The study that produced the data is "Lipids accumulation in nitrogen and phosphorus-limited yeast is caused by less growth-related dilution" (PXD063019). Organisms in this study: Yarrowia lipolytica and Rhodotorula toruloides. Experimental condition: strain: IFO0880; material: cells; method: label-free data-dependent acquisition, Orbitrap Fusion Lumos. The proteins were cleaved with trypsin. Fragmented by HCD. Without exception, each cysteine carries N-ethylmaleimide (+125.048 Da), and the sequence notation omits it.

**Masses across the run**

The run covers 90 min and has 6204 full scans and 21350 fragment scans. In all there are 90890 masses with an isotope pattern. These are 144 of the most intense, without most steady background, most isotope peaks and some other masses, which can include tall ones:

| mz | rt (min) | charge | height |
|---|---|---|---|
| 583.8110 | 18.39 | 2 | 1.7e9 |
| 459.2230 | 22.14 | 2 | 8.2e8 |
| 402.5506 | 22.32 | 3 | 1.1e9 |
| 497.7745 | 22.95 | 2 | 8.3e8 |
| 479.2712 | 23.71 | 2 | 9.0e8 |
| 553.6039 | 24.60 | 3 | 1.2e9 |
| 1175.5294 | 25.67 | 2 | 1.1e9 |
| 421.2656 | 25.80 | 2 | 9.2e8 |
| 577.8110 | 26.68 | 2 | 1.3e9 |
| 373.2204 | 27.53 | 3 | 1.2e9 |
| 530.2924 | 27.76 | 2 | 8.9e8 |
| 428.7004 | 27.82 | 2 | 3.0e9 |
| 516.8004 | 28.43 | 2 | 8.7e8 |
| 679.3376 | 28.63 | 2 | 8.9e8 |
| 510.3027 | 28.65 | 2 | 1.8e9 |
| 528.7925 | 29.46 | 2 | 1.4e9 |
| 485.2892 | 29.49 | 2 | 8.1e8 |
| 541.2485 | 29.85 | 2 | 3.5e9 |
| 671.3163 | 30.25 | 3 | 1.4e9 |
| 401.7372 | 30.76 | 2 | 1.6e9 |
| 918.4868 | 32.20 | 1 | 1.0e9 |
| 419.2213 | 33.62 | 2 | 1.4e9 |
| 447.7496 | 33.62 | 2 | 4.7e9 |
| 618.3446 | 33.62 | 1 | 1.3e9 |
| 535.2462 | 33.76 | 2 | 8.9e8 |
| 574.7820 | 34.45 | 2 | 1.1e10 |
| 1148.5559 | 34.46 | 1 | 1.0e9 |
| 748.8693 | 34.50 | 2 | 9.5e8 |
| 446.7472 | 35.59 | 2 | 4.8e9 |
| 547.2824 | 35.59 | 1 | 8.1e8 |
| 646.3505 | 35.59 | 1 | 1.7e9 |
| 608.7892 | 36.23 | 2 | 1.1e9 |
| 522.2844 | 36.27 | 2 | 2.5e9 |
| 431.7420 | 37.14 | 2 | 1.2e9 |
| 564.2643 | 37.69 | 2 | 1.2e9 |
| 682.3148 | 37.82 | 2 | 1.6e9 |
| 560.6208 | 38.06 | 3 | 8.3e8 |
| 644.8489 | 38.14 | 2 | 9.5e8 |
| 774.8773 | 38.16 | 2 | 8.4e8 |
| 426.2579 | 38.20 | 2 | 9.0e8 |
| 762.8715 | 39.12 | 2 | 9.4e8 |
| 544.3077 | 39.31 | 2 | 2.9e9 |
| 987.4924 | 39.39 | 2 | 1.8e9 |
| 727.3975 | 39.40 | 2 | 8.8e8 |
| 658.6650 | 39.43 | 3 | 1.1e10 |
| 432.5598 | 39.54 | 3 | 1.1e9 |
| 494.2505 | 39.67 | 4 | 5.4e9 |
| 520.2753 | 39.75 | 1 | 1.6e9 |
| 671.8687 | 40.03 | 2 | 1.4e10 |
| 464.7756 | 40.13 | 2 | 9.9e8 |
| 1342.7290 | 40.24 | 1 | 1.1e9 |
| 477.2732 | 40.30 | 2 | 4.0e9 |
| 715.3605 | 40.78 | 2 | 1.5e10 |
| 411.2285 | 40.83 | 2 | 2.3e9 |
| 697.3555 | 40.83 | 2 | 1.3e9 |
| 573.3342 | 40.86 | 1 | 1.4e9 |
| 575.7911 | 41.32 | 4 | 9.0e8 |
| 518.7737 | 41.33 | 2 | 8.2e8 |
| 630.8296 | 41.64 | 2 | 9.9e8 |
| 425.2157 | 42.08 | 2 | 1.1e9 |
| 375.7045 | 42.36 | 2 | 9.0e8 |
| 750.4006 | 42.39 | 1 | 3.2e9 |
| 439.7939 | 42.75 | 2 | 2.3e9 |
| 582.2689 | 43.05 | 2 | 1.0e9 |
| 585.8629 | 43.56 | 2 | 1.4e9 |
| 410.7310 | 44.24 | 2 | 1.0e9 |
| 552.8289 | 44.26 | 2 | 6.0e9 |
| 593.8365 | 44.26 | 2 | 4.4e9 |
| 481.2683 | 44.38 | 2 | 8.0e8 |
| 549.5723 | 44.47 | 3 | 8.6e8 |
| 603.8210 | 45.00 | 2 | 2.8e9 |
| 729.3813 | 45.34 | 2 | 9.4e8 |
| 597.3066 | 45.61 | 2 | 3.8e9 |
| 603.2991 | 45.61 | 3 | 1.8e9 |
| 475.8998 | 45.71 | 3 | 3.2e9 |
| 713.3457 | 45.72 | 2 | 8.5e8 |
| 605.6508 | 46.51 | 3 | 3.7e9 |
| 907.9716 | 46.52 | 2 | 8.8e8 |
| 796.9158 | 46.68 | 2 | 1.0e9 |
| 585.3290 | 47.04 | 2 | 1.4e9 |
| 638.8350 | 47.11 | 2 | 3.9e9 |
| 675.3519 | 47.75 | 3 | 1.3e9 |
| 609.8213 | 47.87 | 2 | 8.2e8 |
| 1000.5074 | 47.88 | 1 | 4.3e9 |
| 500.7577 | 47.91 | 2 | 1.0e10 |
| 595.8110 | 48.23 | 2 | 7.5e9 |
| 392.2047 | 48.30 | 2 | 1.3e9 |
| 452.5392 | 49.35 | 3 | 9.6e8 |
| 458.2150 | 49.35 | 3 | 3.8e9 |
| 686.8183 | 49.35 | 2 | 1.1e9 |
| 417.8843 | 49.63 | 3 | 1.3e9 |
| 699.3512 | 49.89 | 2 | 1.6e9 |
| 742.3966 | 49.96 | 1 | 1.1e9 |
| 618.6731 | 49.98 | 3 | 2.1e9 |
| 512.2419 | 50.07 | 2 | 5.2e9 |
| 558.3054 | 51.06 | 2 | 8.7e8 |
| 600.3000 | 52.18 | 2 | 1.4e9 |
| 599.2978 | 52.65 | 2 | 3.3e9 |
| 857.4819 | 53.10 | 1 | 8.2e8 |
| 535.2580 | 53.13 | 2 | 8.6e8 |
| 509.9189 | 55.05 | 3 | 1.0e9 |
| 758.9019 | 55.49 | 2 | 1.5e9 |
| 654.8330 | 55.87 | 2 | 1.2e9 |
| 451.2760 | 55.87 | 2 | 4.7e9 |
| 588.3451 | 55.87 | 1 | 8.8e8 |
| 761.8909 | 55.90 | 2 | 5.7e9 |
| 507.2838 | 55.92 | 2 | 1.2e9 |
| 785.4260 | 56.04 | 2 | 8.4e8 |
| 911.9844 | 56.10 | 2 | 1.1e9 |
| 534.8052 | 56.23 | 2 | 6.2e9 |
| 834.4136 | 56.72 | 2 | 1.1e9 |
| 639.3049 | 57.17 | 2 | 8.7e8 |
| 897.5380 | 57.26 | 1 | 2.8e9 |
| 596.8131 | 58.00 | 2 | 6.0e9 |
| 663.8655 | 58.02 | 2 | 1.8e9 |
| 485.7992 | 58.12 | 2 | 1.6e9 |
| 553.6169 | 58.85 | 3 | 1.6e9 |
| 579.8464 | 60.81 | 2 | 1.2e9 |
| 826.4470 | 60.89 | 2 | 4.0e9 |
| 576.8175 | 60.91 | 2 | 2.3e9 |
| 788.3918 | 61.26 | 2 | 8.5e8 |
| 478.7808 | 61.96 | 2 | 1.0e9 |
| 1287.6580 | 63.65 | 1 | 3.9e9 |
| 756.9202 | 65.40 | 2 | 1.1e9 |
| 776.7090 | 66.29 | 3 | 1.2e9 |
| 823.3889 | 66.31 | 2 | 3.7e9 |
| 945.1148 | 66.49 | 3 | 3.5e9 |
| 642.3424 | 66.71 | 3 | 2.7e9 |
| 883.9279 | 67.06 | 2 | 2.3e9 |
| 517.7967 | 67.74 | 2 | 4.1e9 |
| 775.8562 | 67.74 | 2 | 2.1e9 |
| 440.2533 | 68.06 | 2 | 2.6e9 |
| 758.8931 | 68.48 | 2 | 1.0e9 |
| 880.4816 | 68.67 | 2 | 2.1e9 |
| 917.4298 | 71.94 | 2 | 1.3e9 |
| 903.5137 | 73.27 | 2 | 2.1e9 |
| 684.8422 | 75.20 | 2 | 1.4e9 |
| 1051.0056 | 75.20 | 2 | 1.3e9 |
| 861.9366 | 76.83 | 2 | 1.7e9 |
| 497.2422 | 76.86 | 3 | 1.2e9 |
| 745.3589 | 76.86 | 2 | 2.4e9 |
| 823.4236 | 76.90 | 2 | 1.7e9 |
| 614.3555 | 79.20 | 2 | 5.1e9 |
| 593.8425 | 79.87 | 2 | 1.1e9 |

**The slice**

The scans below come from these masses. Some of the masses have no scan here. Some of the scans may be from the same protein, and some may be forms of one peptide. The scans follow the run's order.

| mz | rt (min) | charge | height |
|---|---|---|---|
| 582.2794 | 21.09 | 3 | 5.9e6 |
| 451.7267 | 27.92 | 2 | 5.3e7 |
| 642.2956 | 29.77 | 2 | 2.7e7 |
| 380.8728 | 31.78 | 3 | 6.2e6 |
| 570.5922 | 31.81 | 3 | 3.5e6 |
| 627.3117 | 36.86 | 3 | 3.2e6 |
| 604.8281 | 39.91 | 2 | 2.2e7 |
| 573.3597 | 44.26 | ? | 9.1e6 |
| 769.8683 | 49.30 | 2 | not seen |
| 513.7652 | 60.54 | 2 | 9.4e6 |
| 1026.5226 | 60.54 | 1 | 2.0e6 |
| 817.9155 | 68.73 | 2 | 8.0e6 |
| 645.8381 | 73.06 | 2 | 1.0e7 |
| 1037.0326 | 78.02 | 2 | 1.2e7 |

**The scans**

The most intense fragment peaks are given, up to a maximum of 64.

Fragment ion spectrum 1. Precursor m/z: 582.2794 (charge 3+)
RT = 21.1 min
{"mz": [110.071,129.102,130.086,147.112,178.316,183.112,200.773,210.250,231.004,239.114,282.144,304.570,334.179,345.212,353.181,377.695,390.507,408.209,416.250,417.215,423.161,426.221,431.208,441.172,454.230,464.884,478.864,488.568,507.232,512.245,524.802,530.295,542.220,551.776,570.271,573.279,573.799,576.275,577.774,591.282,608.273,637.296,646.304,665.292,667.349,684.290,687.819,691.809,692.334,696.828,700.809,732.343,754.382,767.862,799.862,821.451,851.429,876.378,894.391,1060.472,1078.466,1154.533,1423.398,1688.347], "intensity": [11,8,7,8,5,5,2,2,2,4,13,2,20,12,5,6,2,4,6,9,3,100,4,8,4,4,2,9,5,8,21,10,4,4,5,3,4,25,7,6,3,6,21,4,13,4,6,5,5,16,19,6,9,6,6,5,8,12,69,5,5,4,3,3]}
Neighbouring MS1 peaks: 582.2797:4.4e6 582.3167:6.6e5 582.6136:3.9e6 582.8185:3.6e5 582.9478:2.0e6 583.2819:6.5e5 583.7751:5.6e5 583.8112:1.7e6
Ranked matches:
* [Gln->pyro-Glu]-QVAATHTSDPSHNAPTK [99%]
Marked peaks: 426.221 (y_8^2); 894.391 (b_9); 576.275 (precursor-H2O^3); 646.304 (y_12^2); 334.179 (y_6^2); 700.809 (b_14^2); 696.828 (y_13^2); 667.349 (y_6); 282.144 (b_3); 345.212 (y_3); 876.378 (b_9-H2O); 110.071 (immonium H); 530.295 (y_5); 754.382 (y_7); 488.568 (y_14^3); 417.215 (y_8-H2O^2); 129.102 (y_1-H2O); 512.245 (y_15^3); 441.172 (internal-HTSD); 851.429 (y_8); 147.112 (y_1); 577.774 (y_11^2); 130.086 (y_1-NH3); 637.296 (y_12-H2O^2); 591.282 (b_6); 732.343 (y_14^2); 799.862 (b_16^2); 687.819 (y_13-H2O^2); 767.862 (y_15^2); 377.695 (y_7^2); 416.250 (y_4); 1078.466 (b_11); 183.112 (a_2); 692.334 (b_7); 353.181 (b_4); 507.232 (internal-PSHNA); 691.809 (b_14-H2O^2); 1060.472 (b_11-H2O); 239.114 (internal-TH); 454.230 (b_5); 665.292 (b_13^2); 1154.533 (y_11); 608.273 (b_12^2); 573.279 (b_6-H2O)

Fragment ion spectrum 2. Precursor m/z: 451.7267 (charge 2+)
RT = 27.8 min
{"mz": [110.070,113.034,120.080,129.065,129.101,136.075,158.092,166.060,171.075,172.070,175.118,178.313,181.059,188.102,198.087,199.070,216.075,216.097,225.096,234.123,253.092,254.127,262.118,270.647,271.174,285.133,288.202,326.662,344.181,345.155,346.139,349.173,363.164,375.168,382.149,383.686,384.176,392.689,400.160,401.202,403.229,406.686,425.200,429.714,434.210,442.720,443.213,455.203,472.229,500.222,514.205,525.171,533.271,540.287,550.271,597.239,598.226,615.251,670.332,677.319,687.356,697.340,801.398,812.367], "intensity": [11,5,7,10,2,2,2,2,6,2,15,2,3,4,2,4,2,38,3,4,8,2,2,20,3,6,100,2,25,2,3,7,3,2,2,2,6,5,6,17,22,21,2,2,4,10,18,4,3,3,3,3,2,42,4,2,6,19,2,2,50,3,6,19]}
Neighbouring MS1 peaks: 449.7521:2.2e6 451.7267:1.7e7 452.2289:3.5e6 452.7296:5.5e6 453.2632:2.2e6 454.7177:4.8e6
Ranked matches:
* TNFHDIR [99%]
Marked peaks: 288.202 (y_2); 687.356 (y_5); 540.287 (y_4); 216.097 (b_2); 344.181 (y_5^2); 403.229 (y_3); 270.647 (y_4^2); 615.251 (b_5); 443.213 (precursor-NH3^2); 401.202 (y_6^2); 175.118 (y_1); 110.070 (immonium H); 442.720 (precursor-H2O^2); 253.092 (internal-HD); 120.080 (immonium F); 801.398 (y_6); 400.160 (internal-FHD); 598.226 (b_5-NH3); 285.133 (internal-FH); 392.689 (y_6-NH3^2); 199.070 (b_2-NH3); 188.102 (a_2); 234.123 (internal-NF-CO); 363.164 (b_3); 500.222 (b_4); 514.205 (internal-NFHD); 472.229 (a_4); 271.174 (y_2-NH3); 225.096 (internal-HD-CO); 346.139 (b_3-NH3); 198.087 (b_2-H2O); 158.092 (y_1-NH3); 670.332 (y_5-NH3); 597.239 (b_5-H2O); 345.155 (b_3-H2O); 262.118 (internal-NF)

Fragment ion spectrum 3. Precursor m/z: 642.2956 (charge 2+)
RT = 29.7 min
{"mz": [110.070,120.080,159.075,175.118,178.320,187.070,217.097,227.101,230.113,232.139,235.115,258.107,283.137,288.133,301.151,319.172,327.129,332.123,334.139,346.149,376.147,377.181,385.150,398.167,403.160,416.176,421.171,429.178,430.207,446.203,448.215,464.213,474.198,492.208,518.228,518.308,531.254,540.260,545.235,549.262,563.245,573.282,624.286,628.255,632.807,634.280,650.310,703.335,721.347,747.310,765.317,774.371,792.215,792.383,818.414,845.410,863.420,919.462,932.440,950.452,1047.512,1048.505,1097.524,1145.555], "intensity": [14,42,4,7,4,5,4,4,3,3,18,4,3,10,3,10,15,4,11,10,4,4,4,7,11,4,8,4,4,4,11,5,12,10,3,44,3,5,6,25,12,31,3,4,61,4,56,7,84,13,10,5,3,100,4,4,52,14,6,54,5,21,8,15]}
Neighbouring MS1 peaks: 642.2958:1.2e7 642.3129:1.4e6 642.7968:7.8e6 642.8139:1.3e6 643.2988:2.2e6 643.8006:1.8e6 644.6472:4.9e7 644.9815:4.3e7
Ranked matches:
* ADFSAAATTESGR [99%]
Marked peaks: 792.383 (y_8); 721.347 (y_7); 650.310 (y_6); 950.452 (y_10); 863.420 (y_9); 120.080 (immonium F); 549.262 (y_5); 474.198 (b_5-H2O); 563.245 (b_6); 403.160 (b_4-H2O); 448.215 (y_4); 334.139 (b_3); 492.208 (b_5); 319.172 (y_3); 421.171 (b_4); 1097.524 (y_11); 175.118 (y_1); 703.335 (y_7-H2O); 545.235 (b_6-H2O); 932.440 (y_10-H2O); 774.371 (y_8-H2O); 464.213 (a_5); 187.070 (b_2); 540.260 (y_11-H2O^2); 845.410 (y_9-H2O); 377.181 (internal-FSAA); 634.280 (b_7); 159.075 (a_2); 430.207 (y_4-H2O); 531.254 (y_5-H2O); 301.151 (internal-SAAA); 232.139 (y_2); 230.113 (internal-SAA)

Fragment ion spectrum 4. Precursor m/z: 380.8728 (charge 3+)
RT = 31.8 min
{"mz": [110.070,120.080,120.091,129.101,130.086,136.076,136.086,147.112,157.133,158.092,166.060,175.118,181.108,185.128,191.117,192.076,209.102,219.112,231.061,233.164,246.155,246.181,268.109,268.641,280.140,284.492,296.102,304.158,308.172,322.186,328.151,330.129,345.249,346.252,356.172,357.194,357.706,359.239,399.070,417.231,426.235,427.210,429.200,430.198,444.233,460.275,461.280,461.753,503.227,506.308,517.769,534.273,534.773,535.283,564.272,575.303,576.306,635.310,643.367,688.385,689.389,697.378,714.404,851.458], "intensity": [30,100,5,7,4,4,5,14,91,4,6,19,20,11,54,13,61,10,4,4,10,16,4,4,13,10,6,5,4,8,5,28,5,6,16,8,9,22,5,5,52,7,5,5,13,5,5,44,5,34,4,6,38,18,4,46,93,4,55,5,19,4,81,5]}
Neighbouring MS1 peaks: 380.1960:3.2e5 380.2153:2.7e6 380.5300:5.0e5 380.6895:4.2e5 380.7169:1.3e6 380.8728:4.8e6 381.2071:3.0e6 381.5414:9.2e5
Ranked matches:
* AFAHAHFLAR [99%]
Marked peaks: 120.080 (immonium F); 157.133 (internal-LA-CO); 714.404 (y_6); 209.102 (internal-AH); 643.367 (y_5); 191.117 (a_2); 426.235 (y_7^2); 461.753 (y_8^2); 506.308 (y_4); 110.070 (immonium H); 359.239 (y_3); 181.108 (internal-AH-CO); 175.118 (y_1); 535.283 (y_9^2); 356.172 (internal-FAH); 280.140 (internal-AHA); 185.128 (internal-LA); 246.155 (y_2); 284.492 (y_7^3); 219.112 (b_2); 357.706 (y_6^2); 322.186 (y_5^2); 357.194 (y_9^3); 427.210 (b_4); 851.458 (y_7); 635.310 (b_6); 308.172 (y_8^3); 697.378 (y_6-NH3); 158.092 (y_1-NH3)

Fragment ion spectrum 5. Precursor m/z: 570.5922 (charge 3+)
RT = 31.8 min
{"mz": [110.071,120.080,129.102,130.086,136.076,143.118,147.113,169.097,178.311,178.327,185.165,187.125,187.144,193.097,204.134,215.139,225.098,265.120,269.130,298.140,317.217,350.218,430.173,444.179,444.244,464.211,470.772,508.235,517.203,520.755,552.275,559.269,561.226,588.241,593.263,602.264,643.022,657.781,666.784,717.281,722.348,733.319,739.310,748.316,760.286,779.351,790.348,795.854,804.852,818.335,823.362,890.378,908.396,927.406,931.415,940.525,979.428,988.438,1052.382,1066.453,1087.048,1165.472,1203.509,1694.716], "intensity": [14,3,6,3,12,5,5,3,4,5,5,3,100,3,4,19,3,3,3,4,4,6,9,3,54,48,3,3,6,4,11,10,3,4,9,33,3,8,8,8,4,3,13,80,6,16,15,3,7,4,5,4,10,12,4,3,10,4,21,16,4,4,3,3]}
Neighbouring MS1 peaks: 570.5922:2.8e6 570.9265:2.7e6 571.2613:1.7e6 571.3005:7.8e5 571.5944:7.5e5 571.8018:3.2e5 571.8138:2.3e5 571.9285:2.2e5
Ranked matches:
* TLYEHSAEGYDPAEK [99%]
Marked peaks: 187.144 (a_2); 748.316 (y_13^2); 444.244 (y_4); 602.264 (y_11^2); 215.139 (b_2); 1066.453 (y_10); 779.351 (y_7); 110.071 (immonium H); 739.310 (y_13-H2O^2); 136.076 (immonium Y); 559.269 (y_5); 908.396 (y_8); 979.428 (y_9); 593.263 (y_11-H2O^2); 666.784 (y_12^2); 657.781 (y_12-H2O^2); 804.852 (y_14^2); 129.102 (y_1-H2O); 517.203 (internal-YEHS); 147.113 (y_1); 890.378 (y_8-H2O); 988.438 (b_9); 298.140 (internal-PAE); 931.415 (b_8); 722.348 (y_6); 130.086 (y_1-NH3); 795.854 (y_14-H2O^2); 1203.509 (y_11); 225.098 (internal-HS); 169.097 (internal-PA)

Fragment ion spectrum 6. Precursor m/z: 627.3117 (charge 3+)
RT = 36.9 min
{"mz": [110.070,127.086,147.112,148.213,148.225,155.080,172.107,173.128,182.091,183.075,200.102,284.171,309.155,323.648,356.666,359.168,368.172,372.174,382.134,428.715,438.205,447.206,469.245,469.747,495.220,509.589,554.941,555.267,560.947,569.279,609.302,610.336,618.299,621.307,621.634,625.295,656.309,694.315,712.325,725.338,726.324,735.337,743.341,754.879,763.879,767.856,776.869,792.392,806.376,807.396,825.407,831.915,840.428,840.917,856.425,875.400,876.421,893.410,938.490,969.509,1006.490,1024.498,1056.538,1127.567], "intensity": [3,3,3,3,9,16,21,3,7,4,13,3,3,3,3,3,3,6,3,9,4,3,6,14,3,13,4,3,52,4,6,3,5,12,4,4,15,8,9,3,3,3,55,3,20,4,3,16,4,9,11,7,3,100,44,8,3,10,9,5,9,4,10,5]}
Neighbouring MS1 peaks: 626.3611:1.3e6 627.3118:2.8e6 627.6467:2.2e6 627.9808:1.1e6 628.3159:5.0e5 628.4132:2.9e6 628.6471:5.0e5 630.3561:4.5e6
Ranked matches:
* QAPGPGSSAASIISSNNGHK [99%]
Marked peaks: 840.917 (y_18^2); 743.341 (y_7); 560.947 (y_18^3); 856.425 (y_8); 172.107 (a_2); 763.879 (y_16^2); 792.392 (y_17^2); 155.080 (internal-PG); 656.309 (y_6); 200.102 (b_2); 621.307 (precursor-H2O^3); 893.410 (b_11-H2O); 1056.538 (y_10); 1006.490 (b_12-H2O); 428.715 (y_8^2); 182.091 (b_2-H2O); 831.915 (y_18-H2O^2); 372.174 (y_7^2); 969.509 (y_9); 1127.567 (y_11); 621.634 (precursor-NH3^3); 1024.498 (b_12); 569.279 (y_5); 183.075 (b_2-NH3); 806.376 (b_10-H2O); 438.205 (y_4-NH3); 284.171 (y_2); 754.879 (y_16-H2O^2); 110.070 (immonium H); 309.155 (internal-PGPG); 147.112 (y_1); 725.338 (y_7-H2O); 735.337 (b_9-H2O); 127.086 (internal-PG-CO)

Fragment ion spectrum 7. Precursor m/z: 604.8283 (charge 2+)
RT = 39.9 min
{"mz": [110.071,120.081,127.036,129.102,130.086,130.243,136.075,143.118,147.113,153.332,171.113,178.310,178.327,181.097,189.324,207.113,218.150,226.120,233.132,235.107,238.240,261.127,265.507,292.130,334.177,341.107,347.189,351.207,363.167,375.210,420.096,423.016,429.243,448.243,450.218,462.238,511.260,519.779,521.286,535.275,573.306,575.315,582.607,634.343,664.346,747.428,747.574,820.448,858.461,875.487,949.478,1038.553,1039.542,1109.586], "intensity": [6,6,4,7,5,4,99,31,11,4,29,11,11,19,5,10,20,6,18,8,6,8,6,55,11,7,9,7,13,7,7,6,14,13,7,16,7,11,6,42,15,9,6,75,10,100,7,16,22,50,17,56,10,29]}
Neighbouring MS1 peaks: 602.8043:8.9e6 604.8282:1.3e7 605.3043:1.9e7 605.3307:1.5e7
Ranked matches:
* VAYQIVSTEAK [99%]
Marked peaks: 747.428 (y_7); 136.075 (immonium Y); 634.343 (y_6); 1038.553 (y_9); 292.130 (internal-YQ); 875.487 (y_8); 535.275 (y_5); 143.118 (a_2); 1109.586 (y_10); 171.113 (b_2); 858.461 (y_8-NH3); 218.150 (y_2); 462.238 (b_4); 429.243 (y_8-H2O^2); 363.167 (internal-AYQ); 448.243 (y_4); 334.177 (b_3); 147.113 (y_1); 519.779 (y_9^2); 207.113 (internal-AY-CO); 575.315 (b_5); 347.189 (y_3); 235.107 (internal-AY); 511.260 (y_9-NH3^2); 129.102 (y_1-H2O); 130.086 (y_1-NH3)

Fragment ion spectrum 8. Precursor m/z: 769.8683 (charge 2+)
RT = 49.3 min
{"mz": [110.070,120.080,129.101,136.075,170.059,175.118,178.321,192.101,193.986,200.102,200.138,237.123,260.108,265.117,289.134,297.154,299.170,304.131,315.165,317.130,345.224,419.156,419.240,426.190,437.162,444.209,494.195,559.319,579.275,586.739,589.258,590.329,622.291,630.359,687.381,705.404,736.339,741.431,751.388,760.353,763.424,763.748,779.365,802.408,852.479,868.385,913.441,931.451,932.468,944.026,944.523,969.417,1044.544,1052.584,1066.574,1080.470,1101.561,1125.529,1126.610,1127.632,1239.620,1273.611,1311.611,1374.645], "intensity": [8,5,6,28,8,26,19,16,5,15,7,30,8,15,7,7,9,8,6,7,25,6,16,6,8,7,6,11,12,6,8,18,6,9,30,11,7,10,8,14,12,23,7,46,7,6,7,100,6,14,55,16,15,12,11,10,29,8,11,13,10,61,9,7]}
Ranked matches:
* YTGDGIEDGAVDGLR with an M+1 precursor [90%]
Marked peaks: 931.451 (y_9); 1273.611 (y_13); 802.408 (y_8); 237.123 (a_2); 687.381 (y_7); 1101.561 (y_11); 136.075 (immonium Y); 175.118 (y_1); 345.224 (y_3); 265.117 (b_2); 1044.544 (y_10); 760.353 (precursor-H2O^2); 559.319 (y_5); 630.359 (y_6); 304.131 (b_3-H2O); 589.258 (b_6-H2O); 437.162 (b_4); 913.441 (y_9-H2O); 1374.645 (y_14); 494.195 (b_5); 419.156 (b_4-H2O)

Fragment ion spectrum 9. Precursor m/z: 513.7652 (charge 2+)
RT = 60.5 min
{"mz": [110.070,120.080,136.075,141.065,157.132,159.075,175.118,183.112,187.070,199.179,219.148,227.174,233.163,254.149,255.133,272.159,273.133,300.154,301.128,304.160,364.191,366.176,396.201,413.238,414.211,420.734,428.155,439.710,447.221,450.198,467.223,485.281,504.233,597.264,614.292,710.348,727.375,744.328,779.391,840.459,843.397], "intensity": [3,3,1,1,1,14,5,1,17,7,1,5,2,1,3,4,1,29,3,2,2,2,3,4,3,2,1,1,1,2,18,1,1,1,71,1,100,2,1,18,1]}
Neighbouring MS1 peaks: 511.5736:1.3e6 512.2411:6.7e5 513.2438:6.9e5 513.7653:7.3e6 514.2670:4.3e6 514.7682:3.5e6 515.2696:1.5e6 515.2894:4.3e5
Ranked matches:
* DAILFYER [99%]
Marked peaks: 727.375 (y_5); 614.292 (y_4); 300.154 (b_3); 840.459 (y_6); 467.223 (y_3); 187.070 (b_2); 159.075 (a_2); 199.179 (internal-IL-CO); 175.118 (y_1); 227.174 (internal-IL); 413.238 (b_4); 272.159 (a_3); 120.080 (immonium F); 420.734 (y_6^2); 304.160 (y_2); 450.198 (y_3-NH3); 364.191 (y_5^2); 597.264 (y_4-NH3); 136.075 (immonium Y); 710.348 (y_5-NH3)

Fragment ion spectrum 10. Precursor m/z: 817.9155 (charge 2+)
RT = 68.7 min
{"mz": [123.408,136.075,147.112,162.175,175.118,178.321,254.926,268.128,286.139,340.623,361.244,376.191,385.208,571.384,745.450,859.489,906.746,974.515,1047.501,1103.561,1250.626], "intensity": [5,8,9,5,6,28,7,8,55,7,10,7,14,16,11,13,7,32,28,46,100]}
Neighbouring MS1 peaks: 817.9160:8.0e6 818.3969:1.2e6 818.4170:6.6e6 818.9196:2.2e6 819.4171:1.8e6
Ranked matches:
* GDLVFEDNSSPITIK [99%]
Marked peaks: 1250.626 (y_11); 286.139 (b_3); 1103.561 (y_10); 974.515 (y_9); 571.384 (y_5); 385.208 (b_4); 859.489 (y_8); 745.450 (y_7); 361.244 (y_3); 147.112 (y_1); 268.128 (b_3-H2O)

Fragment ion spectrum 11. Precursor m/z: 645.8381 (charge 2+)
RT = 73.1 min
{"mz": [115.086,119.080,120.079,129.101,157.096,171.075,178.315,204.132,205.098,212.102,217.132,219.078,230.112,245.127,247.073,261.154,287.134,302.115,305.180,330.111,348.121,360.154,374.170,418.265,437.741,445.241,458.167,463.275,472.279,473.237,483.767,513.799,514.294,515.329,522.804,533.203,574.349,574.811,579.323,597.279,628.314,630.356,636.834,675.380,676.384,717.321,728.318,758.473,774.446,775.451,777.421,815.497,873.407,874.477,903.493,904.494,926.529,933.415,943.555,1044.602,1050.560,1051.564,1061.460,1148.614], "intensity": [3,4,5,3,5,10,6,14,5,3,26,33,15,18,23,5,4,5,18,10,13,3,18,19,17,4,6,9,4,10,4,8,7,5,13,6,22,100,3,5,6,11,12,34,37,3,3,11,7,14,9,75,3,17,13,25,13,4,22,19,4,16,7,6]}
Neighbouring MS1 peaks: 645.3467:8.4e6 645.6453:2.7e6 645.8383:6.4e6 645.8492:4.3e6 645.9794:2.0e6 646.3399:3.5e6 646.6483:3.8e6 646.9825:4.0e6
Ranked matches:
* DMTQGLAGVLTGK [99%]
Marked peaks: 815.497 (y_9); 219.078 (a_2); 247.073 (b_2); 574.349 (y_6); 943.555 (y_10); 1044.602 (y_11); 418.265 (y_4); 305.180 (y_3); 230.112 (internal-TQ); 204.132 (y_2); 522.804 (y_11^2); 926.529 (y_10-NH3); 348.121 (b_3); 636.834 (precursor-H2O^2); 758.473 (y_8); 330.111 (b_3-H2O); 463.275 (y_10-H2O^2); 513.799 (y_11-H2O^2); 514.294 (y_11-NH3^2); 458.167 (b_4-H2O); 533.203 (b_5); 157.096 (internal-GV); 287.134 (internal-TQG); 472.279 (y_10^2); 212.102 (internal-TQ-H2O); 717.321 (b_7); 579.323 (y_12-H2O^2); 873.407 (b_9); 129.101 (y_1-H2O)
Likely co-fragmented peptide: TMVGHAMFGEPFDVQLR (3+, m/z 645.65): 515.329 (y_4); 597.279 (b_6); 630.356 (y_5); 728.318 (b_7); 777.421 (y_6); 874.477 (y_7)

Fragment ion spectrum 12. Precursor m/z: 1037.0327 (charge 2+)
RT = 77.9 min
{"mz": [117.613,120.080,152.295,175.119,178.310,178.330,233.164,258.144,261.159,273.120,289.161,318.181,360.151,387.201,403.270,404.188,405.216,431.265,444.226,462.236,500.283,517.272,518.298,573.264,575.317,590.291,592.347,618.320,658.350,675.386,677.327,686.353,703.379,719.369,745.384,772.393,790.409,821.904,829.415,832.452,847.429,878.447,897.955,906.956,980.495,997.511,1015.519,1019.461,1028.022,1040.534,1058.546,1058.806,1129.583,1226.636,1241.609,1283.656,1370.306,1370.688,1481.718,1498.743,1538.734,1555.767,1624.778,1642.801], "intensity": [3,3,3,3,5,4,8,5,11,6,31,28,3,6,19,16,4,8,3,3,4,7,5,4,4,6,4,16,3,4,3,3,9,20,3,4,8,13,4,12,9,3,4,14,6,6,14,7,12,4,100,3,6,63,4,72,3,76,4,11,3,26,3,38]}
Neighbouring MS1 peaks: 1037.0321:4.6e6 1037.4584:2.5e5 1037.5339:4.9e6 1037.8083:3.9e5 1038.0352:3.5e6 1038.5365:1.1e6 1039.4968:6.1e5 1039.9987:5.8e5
Ranked matches:
* LFGISGQSGPAPELTTLDGGR [50%]
* IFGISGQSGPAPELTTLDGGR [50%]
I/L variants: identical fragment masses.
Marked peaks, assuming the first: 1058.546 (y_10); 1370.688 (y_14); 1283.656 (y_13); 1226.636 (y_12); 1642.801 (y_17); 289.161 (y_3); 318.181 (b_3); 1555.767 (y_16); 719.369 (y_7); 403.270 (a_4); 618.320 (y_6); 404.188 (y_4); 906.956 (y_19^2); 1015.519 (b_11); 821.904 (y_17^2); 832.452 (y_8); 1028.022 (precursor-H2O^2); 261.159 (b_2); 1498.743 (y_15); 847.429 (b_9); 703.379 (b_7); 233.164 (a_2); 790.409 (b_8); 431.265 (b_4); 517.272 (y_5); 1129.583 (y_11); 997.511 (b_11-H2O); 980.495 (y_20^2); 273.120 (internal-SGQ); 518.298 (b_5); 258.144 (internal-GIS); 1241.609 (b_13); 829.415 (b_9-H2O); 500.283 (b_5-H2O); 1040.534 (y_10-H2O); 897.955 (y_19-H2O^2); 675.386 (a_7); 772.393 (b_8-H2O); 1481.718 (y_15-NH3); 405.216 (internal-FGIS); 575.317 (b_6); 175.119 (y_1); 878.447 (y_18^2); 1624.778 (y_17-H2O); 120.080 (immonium F); 1538.734 (y_16-NH3); 686.353 (b_7-NH3); 360.151 (internal-SGQS)

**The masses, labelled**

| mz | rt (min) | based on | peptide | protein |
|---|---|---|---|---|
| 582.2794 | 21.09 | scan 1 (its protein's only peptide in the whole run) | [Gln->pyro-Glu]-QVAATHTSDPSHNAPTK | Uncharacterized protein (A0A0K3CC66) (rests on one peptide) |
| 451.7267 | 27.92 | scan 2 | TNFHDIR | Large ribosomal subunit protein mL44 (A0A0K3CD55) |
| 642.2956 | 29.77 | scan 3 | ADFSAAATTESGR | BY PROTMAP: gi|472584437|gb|EMS22031.1| vacuolar import and degradation protein [Rhodosporidium toruloides NP11] (A0A0K3CSF1) |
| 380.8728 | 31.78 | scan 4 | AFAHAHFLAR | Large ribosomal subunit protein mL44 (A0A0K3CD55) |
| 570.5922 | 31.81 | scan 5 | TLYEHSAEGYDPAEK | N-alpha-acetyltransferase 40 (A0A0K3CK39) |
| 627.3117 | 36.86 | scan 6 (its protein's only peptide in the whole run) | QAPGPGSSAASIISSNNGHK | BY PROTMAP: gi|472585758|gb|EMS23309.1| Ras-like guanine nucleotide exchange factor [Rhodosporidium toruloides NP11] gi|647400555|emb|CDR46122.1| RHTO0S12e00694g1_1 [Rhodosporidium toruloides] (A0A0K3CQ78) (rests on one peptide) |
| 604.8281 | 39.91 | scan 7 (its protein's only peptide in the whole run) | VAYQIVSTEAK | ESCO1/2 acetyl-transferase-domain containing protein (A0A2T0AAF3) (rests on one peptide) |
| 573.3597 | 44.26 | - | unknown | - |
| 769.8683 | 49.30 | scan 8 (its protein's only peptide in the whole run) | YTGDGIEDGAVDGLR with an M+1 precursor | BY PROTMAP: gi|472585758|gb|EMS23309.1| Ras-like guanine nucleotide exchange factor [Rhodosporidium toruloides NP11] gi|647400555|emb|CDR46122.1| RHTO0S12e00694g1_1 [Rhodosporidium toruloides] (A0A0K3CQ78) (rests on one peptide) |
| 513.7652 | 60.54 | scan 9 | DAILFYER | N-alpha-acetyltransferase 40 (A0A0K3CK39) |
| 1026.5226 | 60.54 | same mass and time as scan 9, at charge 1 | DAILFYER | N-alpha-acetyltransferase 40 (A0A0K3CK39) |
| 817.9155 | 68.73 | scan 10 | GDLVFEDNSSPITIK | FGENESH: predicted gene_7.28 protein (A0A0K3CGU0) |
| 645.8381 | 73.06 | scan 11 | DMTQGLAGVLTGK | FGENESH: predicted gene_7.28 protein (A0A0K3CGU0) |
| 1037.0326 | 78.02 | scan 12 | LFGISGQSGPAPELTTLDGGR (I or L uncertain) | BY PROTMAP: gi|472584437|gb|EMS22031.1| vacuolar import and degradation protein [Rhodosporidium toruloides NP11] (A0A0K3CSF1) |

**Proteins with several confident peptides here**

- Scans 2 and 4: 2 peptides of Large ribosomal subunit protein mL44 (FGENESH: predicted gene_4.149, A0A0K3CD55). These scans cover residues 201-207 and 371-380 of its 510 residues.
- Scans 3 and 12: 2 peptides of BY PROTMAP: gi|472584437|gb|EMS22031.1| vacuolar import and degradation protein [Rhodosporidium toruloides NP11] (FGENESH: predicted gene_17.169, A0A0K3CSF1). These scans cover residues 8-28 and 713-725 of its 927 residues.
- Scans 5 and 9: 2 peptides of N-alpha-acetyltransferase 40 (FGENESH: predicted gene_9.259, A0A0K3CK39). These scans cover residues 75-89 and 183-190 of its 219 residues.
- Scans 6 and 8: 2 peptides of BY PROTMAP: gi|472585758|gb|EMS23309.1| Ras-like guanine nucleotide exchange factor [Rhodosporidium toruloides NP11] gi|647400555|emb|CDR46122.1| RHTO0S12e00694g1_1 [Rhodosporidium toruloides] (FGENESH: predicted gene_14.243, A0A0K3CQ78). These scans cover residues 646-660 and 1341-1360 of its 1369 residues.
- Scans 10 and 11: 2 peptides of FGENESH: predicted gene_7.28 protein (FGENESH: predicted gene_7.28, A0A0K3CGU0). These scans cover residues 550-564 and 767-779 of its 841 residues.